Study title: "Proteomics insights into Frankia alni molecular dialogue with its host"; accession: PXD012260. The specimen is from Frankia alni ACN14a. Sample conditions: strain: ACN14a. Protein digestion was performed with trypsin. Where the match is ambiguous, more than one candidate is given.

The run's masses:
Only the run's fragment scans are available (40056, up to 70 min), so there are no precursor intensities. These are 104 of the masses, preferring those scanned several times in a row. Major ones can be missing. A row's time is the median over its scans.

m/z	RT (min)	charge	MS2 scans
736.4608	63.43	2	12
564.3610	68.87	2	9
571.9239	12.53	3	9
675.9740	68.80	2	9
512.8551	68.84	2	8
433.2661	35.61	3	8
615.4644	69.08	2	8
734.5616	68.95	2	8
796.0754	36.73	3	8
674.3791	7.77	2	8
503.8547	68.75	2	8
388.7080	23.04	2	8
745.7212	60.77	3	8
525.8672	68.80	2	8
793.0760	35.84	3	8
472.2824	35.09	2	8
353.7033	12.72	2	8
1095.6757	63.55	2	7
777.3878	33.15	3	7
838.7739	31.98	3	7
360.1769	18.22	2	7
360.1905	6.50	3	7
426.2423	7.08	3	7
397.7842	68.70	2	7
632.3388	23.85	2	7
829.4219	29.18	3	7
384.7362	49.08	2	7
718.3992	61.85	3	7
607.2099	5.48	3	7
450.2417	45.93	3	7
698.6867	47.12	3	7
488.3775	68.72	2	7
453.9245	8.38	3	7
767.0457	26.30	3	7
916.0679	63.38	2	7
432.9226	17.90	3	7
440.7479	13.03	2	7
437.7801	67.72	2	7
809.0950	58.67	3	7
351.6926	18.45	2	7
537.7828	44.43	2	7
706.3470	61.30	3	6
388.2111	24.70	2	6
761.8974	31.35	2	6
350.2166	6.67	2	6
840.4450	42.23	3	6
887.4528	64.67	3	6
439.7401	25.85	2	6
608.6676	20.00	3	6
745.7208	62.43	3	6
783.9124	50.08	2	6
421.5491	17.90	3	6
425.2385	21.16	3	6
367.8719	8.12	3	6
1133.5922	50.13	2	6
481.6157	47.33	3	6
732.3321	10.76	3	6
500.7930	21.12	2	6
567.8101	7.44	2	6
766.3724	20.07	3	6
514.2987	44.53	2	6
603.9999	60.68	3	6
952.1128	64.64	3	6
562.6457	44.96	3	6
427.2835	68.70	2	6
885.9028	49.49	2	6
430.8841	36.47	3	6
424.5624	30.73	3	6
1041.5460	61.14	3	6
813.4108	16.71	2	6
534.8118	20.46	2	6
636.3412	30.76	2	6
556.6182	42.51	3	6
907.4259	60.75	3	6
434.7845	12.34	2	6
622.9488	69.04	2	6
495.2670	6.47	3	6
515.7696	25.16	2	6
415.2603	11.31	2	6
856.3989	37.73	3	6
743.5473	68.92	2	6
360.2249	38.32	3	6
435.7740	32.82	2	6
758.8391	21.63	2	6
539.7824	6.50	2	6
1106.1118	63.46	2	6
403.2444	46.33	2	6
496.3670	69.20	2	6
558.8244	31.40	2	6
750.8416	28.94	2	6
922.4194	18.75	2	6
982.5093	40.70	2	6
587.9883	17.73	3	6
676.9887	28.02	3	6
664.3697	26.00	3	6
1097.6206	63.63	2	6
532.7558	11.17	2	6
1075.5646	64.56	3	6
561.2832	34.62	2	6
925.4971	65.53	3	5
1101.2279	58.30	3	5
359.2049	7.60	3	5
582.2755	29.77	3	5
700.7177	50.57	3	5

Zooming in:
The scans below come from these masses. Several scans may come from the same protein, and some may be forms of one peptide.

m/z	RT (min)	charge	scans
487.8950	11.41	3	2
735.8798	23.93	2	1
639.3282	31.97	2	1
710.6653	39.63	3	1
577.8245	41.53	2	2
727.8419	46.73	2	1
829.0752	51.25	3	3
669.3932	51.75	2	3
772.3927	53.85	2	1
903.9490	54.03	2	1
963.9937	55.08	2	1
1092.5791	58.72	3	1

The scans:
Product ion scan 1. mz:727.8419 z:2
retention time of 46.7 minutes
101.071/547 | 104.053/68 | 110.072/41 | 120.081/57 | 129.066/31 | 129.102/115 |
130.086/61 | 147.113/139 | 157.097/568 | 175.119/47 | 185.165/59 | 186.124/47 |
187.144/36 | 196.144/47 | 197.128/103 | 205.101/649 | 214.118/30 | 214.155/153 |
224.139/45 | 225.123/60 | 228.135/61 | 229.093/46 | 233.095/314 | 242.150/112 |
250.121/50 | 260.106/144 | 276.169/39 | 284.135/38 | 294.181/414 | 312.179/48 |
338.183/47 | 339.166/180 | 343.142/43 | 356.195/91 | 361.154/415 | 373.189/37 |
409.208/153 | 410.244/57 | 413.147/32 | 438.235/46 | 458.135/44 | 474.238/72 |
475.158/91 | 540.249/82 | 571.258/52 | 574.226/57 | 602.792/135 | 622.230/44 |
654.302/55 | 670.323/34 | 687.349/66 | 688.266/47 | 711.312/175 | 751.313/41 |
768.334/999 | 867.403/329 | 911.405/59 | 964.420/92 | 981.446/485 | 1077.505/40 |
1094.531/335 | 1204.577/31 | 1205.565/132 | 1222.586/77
Call: TMQLNVGGNMDFK
Estimated confidence: very strong, 99%
Fragment assignments: imm. Q (101.071); imm. M (104.053); imm. F (120.081); y1-H2O (129.102); y1-NH3 (130.086); y1 (147.113); int VG (157.097); int NV-CO (186.124); a2 (205.101); int NV (214.118); int QL-CO (214.155); int LN (228.135); int GGN (229.093); b2 (233.095); int QL (242.150); int MQ (260.106); y2-H2O (276.169); y2 (294.181); b3-H2O (343.142); int QLN (356.195); b3 (361.154); int MQL (373.189); y3 (409.208); b4 (474.238); y4 (540.249); b5-NH3 (571.258); y11-H2O²⁺ (602.792); b6-NH3 (670.323); b6 (687.349); y6 (711.312); y7-NH3 (751.313); y7 (768.334); y8 (867.403); y9-NH3 (964.420); y9 (981.446); y10-NH3 (1077.505); y10 (1094.531); y11-H2O (1204.577); y11-NH3 (1205.565); y11 (1222.586)

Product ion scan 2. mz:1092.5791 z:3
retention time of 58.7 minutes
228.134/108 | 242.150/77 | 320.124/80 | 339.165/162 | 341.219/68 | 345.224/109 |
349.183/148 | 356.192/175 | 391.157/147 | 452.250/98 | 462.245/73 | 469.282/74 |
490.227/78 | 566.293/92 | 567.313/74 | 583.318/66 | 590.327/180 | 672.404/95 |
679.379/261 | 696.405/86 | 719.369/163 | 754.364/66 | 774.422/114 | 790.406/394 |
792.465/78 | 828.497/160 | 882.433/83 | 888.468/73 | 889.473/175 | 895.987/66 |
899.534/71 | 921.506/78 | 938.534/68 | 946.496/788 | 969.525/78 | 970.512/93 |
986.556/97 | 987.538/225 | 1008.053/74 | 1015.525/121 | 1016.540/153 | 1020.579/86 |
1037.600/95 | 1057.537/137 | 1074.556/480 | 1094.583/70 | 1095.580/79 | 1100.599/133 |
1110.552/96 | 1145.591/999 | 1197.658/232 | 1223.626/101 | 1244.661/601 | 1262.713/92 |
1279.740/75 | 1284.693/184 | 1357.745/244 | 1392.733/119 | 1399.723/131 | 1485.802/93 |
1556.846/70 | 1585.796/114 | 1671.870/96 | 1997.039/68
Call: AFGDVPLNLEYKLEVWDSPNSAGVVIDAVR at M+2
Estimated confidence: strong, 85%
Runners-up: something else (very weak, 15%)
Fragment assignments: int AGV (228.134); int FGD (320.124); int LNL (341.219); y3 (345.224); b4 (391.157); b5 (490.227); int PLNLE (567.313); y12-H2O²⁺ (590.327); y6 (672.404); y8 (828.497); y9 (899.534); y10-NH3 (969.525); y10 (986.556); y11 (1100.599); y12 (1197.658); y13 (1284.693); y25²⁺ (1392.733); y14 (1399.723); y15 (1585.796); b15-NH3 (1671.870)

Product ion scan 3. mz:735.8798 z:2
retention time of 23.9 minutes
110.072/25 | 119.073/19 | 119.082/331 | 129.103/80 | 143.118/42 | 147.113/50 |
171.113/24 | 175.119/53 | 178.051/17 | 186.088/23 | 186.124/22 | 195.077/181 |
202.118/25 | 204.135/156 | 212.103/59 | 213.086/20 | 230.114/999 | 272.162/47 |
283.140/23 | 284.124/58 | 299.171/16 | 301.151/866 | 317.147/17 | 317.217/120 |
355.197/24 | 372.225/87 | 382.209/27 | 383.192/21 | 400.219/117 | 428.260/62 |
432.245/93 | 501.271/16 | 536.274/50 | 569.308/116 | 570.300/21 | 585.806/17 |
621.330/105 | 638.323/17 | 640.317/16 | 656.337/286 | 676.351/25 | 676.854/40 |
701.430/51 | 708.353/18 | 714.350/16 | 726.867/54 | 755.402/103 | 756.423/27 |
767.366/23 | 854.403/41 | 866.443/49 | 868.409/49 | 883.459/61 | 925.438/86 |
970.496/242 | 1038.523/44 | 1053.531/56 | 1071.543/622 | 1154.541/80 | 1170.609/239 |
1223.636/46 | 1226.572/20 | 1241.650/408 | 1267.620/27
Call: TQAVTSQVSHDLGK
Estimated confidence: very strong, 99%
Fragment assignments: imm. H (110.072); y1-H2O (129.103); int AV-CO (143.118); y1 (147.113); int AV (171.113); y2-H2O (186.124); a2 (202.118); y2 (204.135); b2-H2O (212.103); b2-NH3 (213.086); b2 (230.114); int AVT (272.162); b3-H2O (283.140); b3-NH3 (284.124); int QAV (299.171); b3 (301.151); int TSQ (317.147); y3 (317.217); a4 (372.225); b4-H2O (382.209); b4-NH3 (383.192); b4 (400.219); y4 (432.245); b5 (501.271); y10²⁺ (536.274); y5 (569.308); y11²⁺ (585.806); y12²⁺ (621.330); y6-H2O (638.323); y6 (656.337); y13-H2O²⁺ (676.351); y13-H2O²⁺ 13C (676.854); y7 (755.402); y8-NH3 (866.443); y8 (883.459); y9 (970.496); y10-H2O (1053.531); y10 (1071.543); b11 (1154.541); y11 (1170.609); y12-H2O (1223.636); y12 (1241.650); b12 (1267.620)

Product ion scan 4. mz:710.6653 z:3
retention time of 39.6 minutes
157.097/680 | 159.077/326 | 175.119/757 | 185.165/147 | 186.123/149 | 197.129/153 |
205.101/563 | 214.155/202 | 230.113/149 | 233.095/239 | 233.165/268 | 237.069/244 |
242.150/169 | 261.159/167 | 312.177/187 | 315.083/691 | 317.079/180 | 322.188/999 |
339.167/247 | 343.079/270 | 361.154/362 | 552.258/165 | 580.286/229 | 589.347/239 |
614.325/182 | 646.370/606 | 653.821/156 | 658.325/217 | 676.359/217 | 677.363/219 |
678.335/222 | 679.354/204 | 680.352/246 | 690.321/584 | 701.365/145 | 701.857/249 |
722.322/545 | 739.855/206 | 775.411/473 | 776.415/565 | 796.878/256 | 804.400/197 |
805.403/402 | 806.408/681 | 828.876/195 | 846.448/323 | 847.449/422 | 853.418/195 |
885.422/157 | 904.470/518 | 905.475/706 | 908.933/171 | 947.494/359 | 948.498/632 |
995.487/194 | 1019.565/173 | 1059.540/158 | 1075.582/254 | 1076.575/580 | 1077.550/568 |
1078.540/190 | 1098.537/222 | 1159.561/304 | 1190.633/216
Call: TMQLNVGGNM(+15.99)DFKNM(+15.99)LER
Estimated confidence: strong, 90%
Fragment assignments: y1 (175.119); a2 (205.101); b2 (233.095); b3 (361.154); y5-CH4SO (614.325); y12-CH4SO²⁺ (690.321); y12²⁺ (722.322); y14-CH4SO²⁺ (796.878); y14²⁺ (828.876); y15-CH4SO²⁺ (853.418); y15²⁺ (885.422)

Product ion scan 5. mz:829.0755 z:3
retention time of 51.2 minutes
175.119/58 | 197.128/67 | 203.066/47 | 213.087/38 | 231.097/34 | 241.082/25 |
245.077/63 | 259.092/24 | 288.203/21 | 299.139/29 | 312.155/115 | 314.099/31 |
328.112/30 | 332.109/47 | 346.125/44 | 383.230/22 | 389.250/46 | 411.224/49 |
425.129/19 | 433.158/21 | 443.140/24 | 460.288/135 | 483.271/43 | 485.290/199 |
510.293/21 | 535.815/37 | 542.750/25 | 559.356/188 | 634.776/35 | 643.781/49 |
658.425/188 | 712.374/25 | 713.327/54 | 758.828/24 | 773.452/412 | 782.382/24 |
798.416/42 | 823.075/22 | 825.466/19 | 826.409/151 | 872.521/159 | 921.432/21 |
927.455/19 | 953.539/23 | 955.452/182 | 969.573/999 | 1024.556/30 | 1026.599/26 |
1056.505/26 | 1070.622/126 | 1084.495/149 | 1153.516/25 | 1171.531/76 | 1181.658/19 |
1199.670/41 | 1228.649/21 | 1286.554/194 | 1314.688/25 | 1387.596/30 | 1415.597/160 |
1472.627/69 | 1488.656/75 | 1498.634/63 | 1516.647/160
Call: YYRETIEESDETPVDVVATLR
Estimated confidence: very strong, 99%
Fragment assignments: y1 (175.119); int PV (197.128); int SD (203.066); int ET-H2O (213.087); int ET (231.097); int EE-H2O (241.082); int DE (245.077); int EE (259.092); y2 (288.203); a2 (299.139); int PVD (312.155); int ESD-H2O (314.099); int EES-H2O (328.112); int ESD (332.109); int EES (346.125); y3 (389.250); int PVDV (411.224); int SDET (433.158); y4 (460.288); y9²⁺ (485.290); int PVDVV (510.293); y10²⁺ (535.815); b8²⁺ (542.750); y5 (559.356); b10-H2O²⁺ (634.776); b10²⁺ (643.781); y6 (658.425); b5 (713.327); b12²⁺ (758.828); y7 (773.452); a6 (798.416); precursor-H2O³⁺ (823.075); b6 (826.409); y8 (872.521); a7 (927.455); b7 (955.452); y9 (969.573); a8 (1056.505); y10 (1070.622); b8 (1084.495); b9-H2O (1153.516); b9 (1171.531); y11-H2O (1181.658); y11 (1199.670); b10 (1286.554); y12 (1314.688); a11 (1387.596); b11 (1415.597); a12 (1488.656); b12-H2O (1498.634); b12 (1516.647)

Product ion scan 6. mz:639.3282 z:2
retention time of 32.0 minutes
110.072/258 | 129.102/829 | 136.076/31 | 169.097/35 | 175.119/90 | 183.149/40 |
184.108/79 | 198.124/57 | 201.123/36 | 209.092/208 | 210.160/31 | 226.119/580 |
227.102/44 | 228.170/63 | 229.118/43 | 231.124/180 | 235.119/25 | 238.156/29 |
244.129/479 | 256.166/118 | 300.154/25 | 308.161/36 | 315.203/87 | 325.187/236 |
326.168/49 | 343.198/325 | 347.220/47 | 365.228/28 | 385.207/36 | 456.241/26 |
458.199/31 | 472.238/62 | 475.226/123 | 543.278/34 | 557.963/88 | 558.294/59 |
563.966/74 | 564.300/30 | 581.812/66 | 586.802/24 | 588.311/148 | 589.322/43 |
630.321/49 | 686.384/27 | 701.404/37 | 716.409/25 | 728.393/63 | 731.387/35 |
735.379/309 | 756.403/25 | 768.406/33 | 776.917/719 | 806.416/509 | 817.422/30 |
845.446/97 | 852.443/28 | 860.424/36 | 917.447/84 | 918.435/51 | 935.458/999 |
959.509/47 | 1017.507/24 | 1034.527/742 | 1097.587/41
Call: DKVEAFIRNEG
Estimated confidence: very strong, 99%
Fragment assignments: int VE-CO (201.123); b2-H2O (226.119); b2-NH3 (227.102); int KV (228.170); int VE (229.118); b2 (244.129); int VEA (300.154); a3 (315.203); b3-H2O (325.187); b3-NH3 (326.168); b3 (343.198); y4-NH3 (458.199); b4 (472.238); y4 (475.226); b5 (543.278); y10²⁺ (581.812); y5 (588.311); precursor-H2O²⁺ (630.321); y6 (735.379); y7 (806.416); y8-H2O (917.447); y8-NH3 (918.435); y8 (935.458); y9-NH3 (1017.507); y9 (1034.527)

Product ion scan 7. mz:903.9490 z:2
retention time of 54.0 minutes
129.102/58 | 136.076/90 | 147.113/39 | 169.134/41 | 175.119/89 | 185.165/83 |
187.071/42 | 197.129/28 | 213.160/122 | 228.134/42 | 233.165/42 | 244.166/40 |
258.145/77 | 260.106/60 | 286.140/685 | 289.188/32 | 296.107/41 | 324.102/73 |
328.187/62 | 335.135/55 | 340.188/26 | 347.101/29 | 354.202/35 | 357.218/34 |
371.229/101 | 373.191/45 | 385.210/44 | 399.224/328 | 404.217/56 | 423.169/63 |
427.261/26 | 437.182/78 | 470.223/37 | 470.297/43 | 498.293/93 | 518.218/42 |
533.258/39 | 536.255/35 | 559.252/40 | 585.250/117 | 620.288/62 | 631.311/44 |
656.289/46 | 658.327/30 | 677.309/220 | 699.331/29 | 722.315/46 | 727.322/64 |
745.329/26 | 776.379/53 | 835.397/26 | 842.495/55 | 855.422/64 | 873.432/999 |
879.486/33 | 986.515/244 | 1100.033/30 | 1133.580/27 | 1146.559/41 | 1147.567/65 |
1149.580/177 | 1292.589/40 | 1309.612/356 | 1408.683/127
Call: ADVLVC(+57.02)YLPVGSEDAAK
Estimated confidence: very strong, 99%
Fragment assignments: y1-H2O (129.102); imm. Y (136.076); y1 (147.113); int PV-CO (169.134); int VL-CO (185.165); b2 (187.071); int PV (197.129); int VL (213.160); a3 (258.145); int VC(+57.02) (260.106); b3 (286.140); y3 (289.188); int C(+57.02)Y-CO (296.107); int C(+57.02)Y (324.102); int DVL (328.187); a4 (371.229); int LVC(+57.02) (373.191); b4 (399.224); y4 (404.217); int VC(+57.02)Y (423.169); int C(+57.02)YL (437.182); int PVGSE (470.223); a5 (470.297); b5 (498.293); y5 (533.258); int LVC(+57.02)Y (536.255); int PVGSED (585.250); y6 (620.288); b6 (658.327); y7 (677.309); y8 (776.379); y9-H2O (855.422); y9 (873.432); y10 (986.515); y11 (1149.580); y12-NH3 (1292.589); y12 (1309.612); y13 (1408.683)

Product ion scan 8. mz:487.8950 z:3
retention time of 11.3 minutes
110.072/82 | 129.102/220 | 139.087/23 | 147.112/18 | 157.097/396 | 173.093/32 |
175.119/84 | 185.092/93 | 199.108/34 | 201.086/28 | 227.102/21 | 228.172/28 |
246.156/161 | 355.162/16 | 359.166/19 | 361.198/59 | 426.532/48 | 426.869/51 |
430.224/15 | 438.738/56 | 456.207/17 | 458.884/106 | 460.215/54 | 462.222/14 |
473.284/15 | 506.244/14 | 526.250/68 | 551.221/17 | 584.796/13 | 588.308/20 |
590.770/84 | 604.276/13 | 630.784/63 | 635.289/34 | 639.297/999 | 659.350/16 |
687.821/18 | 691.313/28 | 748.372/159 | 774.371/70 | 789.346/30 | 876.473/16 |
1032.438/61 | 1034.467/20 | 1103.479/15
Call: SPPEQYRDNEAR
Estimated confidence: very strong, 99%
Fragment assignments: a2 (157.097); int EA-CO (173.093); y1 (175.119); b2 (185.092); int PE-CO (199.108); int EA (201.086); int PE (227.102); y2 (246.156); int PEQ (355.162); y10³⁺ (426.532); y10³⁺ 13C (426.869); y11³⁺ (458.884); y7²⁺ (462.222); y8²⁺ (526.250); y9²⁺ (590.770); y10-NH3²⁺ (630.784); y10²⁺ (639.297); y11²⁺ (687.821); y8-NH3 (1034.467)
Probable second peptide in the scan: VKIEETEK/2 at m/z 488.27, with y1 (147.112); b2 (228.172); y4 (506.244); y5 (635.289); y6 (748.372); y7 (876.473)

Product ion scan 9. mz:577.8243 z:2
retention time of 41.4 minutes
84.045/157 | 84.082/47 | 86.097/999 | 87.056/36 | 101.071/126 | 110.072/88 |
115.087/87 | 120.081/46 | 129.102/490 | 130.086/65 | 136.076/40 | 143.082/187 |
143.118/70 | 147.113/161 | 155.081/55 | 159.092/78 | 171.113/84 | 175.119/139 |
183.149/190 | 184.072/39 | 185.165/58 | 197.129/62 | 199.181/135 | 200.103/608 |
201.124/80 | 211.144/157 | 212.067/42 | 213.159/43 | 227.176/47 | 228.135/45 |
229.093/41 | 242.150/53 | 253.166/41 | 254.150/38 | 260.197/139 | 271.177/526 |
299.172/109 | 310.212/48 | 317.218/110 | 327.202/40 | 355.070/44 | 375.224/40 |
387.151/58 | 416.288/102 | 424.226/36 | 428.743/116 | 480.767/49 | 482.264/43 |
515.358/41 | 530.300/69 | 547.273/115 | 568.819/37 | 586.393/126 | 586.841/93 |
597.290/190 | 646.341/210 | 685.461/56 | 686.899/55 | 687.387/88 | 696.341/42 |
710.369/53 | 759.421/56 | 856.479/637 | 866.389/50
Call: AAGVPIVGDDIK
Estimated confidence: very strong, 99%
Fragment assignments: imm. K-NH3 (84.082); imm. L/I (86.097); a2 (115.087); y1-H2O (129.102); y1-NH3 (130.086); b2 (143.082); y1 (147.113); int PI-CO (183.149); int IV-CO (185.165); int VP (197.129); b3 (200.103); int PI (211.144); int IV (213.159); int AGV (228.135); int GVP (254.150); y2 (260.197); a4 (271.177); b4 (299.172); int VPI (310.212); y3 (375.224); int VGDD (387.151); y8²⁺ (428.743); int PIVGD (482.264); y5 (547.273); precursor-H2O²⁺ (568.819); int PIVGDD (597.290); y6 (646.341); y7 (759.421); y8 (856.479)

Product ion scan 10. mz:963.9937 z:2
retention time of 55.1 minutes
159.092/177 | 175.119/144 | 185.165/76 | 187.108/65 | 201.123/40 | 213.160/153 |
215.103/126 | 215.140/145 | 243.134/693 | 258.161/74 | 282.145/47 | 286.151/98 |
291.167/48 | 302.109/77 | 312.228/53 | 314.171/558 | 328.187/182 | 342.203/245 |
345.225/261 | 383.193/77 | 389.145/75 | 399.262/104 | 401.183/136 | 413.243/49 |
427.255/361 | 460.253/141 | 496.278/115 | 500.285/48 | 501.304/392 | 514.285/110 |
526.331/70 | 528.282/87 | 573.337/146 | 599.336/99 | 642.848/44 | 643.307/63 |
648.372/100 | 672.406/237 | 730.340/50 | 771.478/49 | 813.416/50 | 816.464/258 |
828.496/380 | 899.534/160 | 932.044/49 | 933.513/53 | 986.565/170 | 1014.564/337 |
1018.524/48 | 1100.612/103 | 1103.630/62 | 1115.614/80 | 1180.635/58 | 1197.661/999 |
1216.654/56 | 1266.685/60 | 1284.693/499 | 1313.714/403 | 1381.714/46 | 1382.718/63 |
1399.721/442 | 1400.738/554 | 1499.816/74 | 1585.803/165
Call: LEVWDSPNSAGVVIDAVR
Estimated confidence: strong, 90%
Fragment assignments: imm. W (159.092); y1 (175.119); int VI-CO (185.165); int VI (213.160); a2 (215.140); b2 (243.134); int VVI (312.228); int VID (328.187); b3 (342.203); y3 (345.225); int WDS (389.145); int VWD (401.183); y4 (460.253); a4 (500.285); b4 (528.282); y5 (573.337); y12²⁺ (599.336); y13²⁺ (642.848); b5 (643.307); y6 (672.406); b6 (730.340); y7 (771.478); y8 (828.496); y9 (899.534); y10 (986.565); y11 (1100.612); y12-NH3 (1180.635); y12 (1197.661); y13-H2O (1266.685); y13 (1284.693); y14-H2O (1381.714); y14-H2O 13C (1382.718); y14 (1399.721); y15 (1585.803)
Probable second peptide in the scan: VDVLVSPTTPTPAFPLGSK/2 at m/z 963.54, with b2 (215.103); y3 (291.167); b3 (314.171); b4 (427.255); y5 (501.304); y6 (648.372); y8 (816.464); y10 (1014.564); y11 (1115.614); y12 (1216.654); y13 (1313.714); y14 (1400.738); y15 (1499.816)

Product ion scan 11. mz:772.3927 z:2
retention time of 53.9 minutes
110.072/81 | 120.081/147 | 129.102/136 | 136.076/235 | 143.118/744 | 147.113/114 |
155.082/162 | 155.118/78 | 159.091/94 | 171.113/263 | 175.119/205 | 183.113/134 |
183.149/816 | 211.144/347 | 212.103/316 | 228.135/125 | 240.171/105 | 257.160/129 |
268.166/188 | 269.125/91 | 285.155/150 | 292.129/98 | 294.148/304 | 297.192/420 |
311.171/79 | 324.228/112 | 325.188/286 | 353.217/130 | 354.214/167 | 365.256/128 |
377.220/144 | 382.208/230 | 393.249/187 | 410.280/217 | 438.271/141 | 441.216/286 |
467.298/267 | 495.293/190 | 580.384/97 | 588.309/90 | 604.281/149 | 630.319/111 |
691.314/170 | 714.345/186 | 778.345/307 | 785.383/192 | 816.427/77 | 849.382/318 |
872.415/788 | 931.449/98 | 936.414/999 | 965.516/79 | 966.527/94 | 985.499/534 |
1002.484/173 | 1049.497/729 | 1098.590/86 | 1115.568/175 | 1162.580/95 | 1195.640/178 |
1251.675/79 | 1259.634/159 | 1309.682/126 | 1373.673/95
Call: GIGGPILSASSYFM(+15.99)K
Estimated confidence: very strong, 99%
Fragment assignments: imm. F (120.081); y1-H2O (129.102); imm. Y (136.076); a2 (143.118); y1 (147.113); int GP (155.082); b2 (171.113); int PI-CO (183.149); int PI (211.144); int GGP (212.103); b3 (228.135); a4 (257.160); int GPI (268.166); b4 (285.155); y2 (294.148); int PIL (324.228); int IGGP (325.188); a5 (354.214); y3-CH4SO (377.220); b5 (382.208); y3 (441.216); a6 (467.298); b6 (495.293); y4 (604.281); y11²⁺ (630.319); y5 (691.314); y6-CH4SO (714.345); y6 (778.345); y7-CH4SO (785.383); y7 (849.382); y8-CH4SO (872.415); y8 (936.414); y9-CH4SO (985.499); y9 (1049.497); y10-CH4SO (1098.590); y10 (1162.580); y11-CH4SO (1195.640); y11 (1259.634); y13-CH4SO (1309.682); y13 (1373.673)
Probable second peptide in the scan: GASIVLADIDAAAAER/2 at m/z 771.91, with y1 (175.119); y6 (588.309); y8 (816.427); y9 (931.449); y10 (1002.484); y11 (1115.568)

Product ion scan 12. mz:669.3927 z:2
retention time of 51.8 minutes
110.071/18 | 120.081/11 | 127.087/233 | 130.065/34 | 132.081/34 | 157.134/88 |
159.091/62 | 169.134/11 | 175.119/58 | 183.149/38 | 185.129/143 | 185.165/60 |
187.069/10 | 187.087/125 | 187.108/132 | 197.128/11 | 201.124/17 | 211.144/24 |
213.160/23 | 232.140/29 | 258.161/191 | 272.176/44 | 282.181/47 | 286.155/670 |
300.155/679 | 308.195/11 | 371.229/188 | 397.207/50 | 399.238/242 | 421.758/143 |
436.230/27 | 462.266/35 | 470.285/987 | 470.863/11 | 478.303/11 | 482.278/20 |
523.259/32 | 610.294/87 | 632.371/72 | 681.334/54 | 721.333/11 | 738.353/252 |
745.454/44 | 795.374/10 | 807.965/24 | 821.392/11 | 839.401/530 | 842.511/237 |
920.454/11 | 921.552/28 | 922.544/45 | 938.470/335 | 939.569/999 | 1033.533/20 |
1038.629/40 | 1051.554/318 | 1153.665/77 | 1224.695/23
Call: IADVPPLGITVSR
Estimated confidence: very strong, 99%
Fragment assignments: a2 (157.134); int VP-CO (169.134); y1 (175.119); int PL-CO (183.149); b2 (185.129); int VS (187.108); int VP (197.128); int TV (201.124); int PL (211.144); b3 (300.155); int PPL (308.195); int GITV (371.229); y8²⁺ (421.758); y4 (462.266); y9²⁺ (470.285); int PPLGI (478.303); y6 (632.371); y7 (745.454); y8 (842.511); y9-H2O (921.552); y9-NH3 (922.544); y9 (939.569); y10 (1038.629); y11 (1153.665); y12 (1224.695)

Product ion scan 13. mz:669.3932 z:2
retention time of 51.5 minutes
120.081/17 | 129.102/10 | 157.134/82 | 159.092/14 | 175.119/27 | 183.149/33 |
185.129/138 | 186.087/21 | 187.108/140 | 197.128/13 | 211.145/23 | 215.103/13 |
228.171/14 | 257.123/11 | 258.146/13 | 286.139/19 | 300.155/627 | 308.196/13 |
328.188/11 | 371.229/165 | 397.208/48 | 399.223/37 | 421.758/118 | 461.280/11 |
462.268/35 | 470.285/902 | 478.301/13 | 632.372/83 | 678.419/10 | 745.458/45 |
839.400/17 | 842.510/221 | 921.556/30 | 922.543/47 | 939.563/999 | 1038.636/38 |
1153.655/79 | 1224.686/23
The same precursor as scan 12 and at about the same time. Shared peaks include scan 12's y7, y8, y8²⁺, y9, y9²⁺, y10, y11 and y12.
Call: IADVPPLGITVSR
Estimated confidence: very strong, 99%
Fragment assignments: a2 (157.134); y1 (175.119); int PL-CO (183.149); b2 (185.129); int VS (187.108); int VP (197.128); int PL (211.145); int DV (215.103); int ADV (286.139); b3 (300.155); int PPL (308.196); a4 (371.229); b4 (399.223); y8²⁺ (421.758); y9-H2O²⁺ (461.280); y4 (462.268); y9²⁺ (470.285); int PPLGI (478.301); y6 (632.372); y7 (745.458); y8 (842.510); y9-H2O (921.556); y9-NH3 (922.543); y9 (939.563); y10 (1038.636); y11 (1153.655); y12 (1224.686)

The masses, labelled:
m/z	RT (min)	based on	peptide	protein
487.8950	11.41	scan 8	SPPEQYRDNEAR	1L-myo-inositol-1-phosphate synthase (Q0RAQ7)
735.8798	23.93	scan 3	TQAVTSQVSHDLGK	1L-myo-inositol-1-phosphate synthase (Q0RAQ7)
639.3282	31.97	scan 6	DKVEAFIRNEG	1L-myo-inositol-1-phosphate synthase (Q0RAQ7)
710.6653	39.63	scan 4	TMQLNVGGNM(+15.99)DFKNM(+15.99)LER	1L-myo-inositol-1-phosphate synthase (Q0RAQ7)
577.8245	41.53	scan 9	AAGVPIVGDDIK	1L-myo-inositol-1-phosphate synthase (Q0RAQ7)
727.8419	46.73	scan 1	TMQLNVGGNMDFK	1L-myo-inositol-1-phosphate synthase (Q0RAQ7)
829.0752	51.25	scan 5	YYRETIEESDETPVDVVATLR	1L-myo-inositol-1-phosphate synthase (Q0RAQ7)
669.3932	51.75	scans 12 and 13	IADVPPLGITVSR	1L-myo-inositol-1-phosphate synthase (Q0RAQ7)
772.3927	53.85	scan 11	GIGGPILSASSYFM(+15.99)K	1L-myo-inositol-1-phosphate synthase (Q0RAQ7)
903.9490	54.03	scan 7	ADVLVC(+57.02)YLPVGSEDAAK	1L-myo-inositol-1-phosphate synthase (Q0RAQ7)
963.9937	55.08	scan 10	LEVWDSPNSAGVVIDAVR	1L-myo-inositol-1-phosphate synthase (Q0RAQ7)
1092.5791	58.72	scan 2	AFGDVPLNLEYKLEVWDSPNSAGVVIDAVR at M+2	1L-myo-inositol-1-phosphate synthase (Q0RAQ7)

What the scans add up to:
- Scans 1, 2, 3, 4, 5, 6, 7, 8, 9, 10, 11, 12 and 13: 12 peptides of 1L-myo-inositol-1-phosphate synthase (FRAAL6860, Q0RAQ7). These scans cover residues 81-93, 103-123, 127-143, 176-187, 213-230, 241-254, 282-311 and 320-357 of its 357 residues.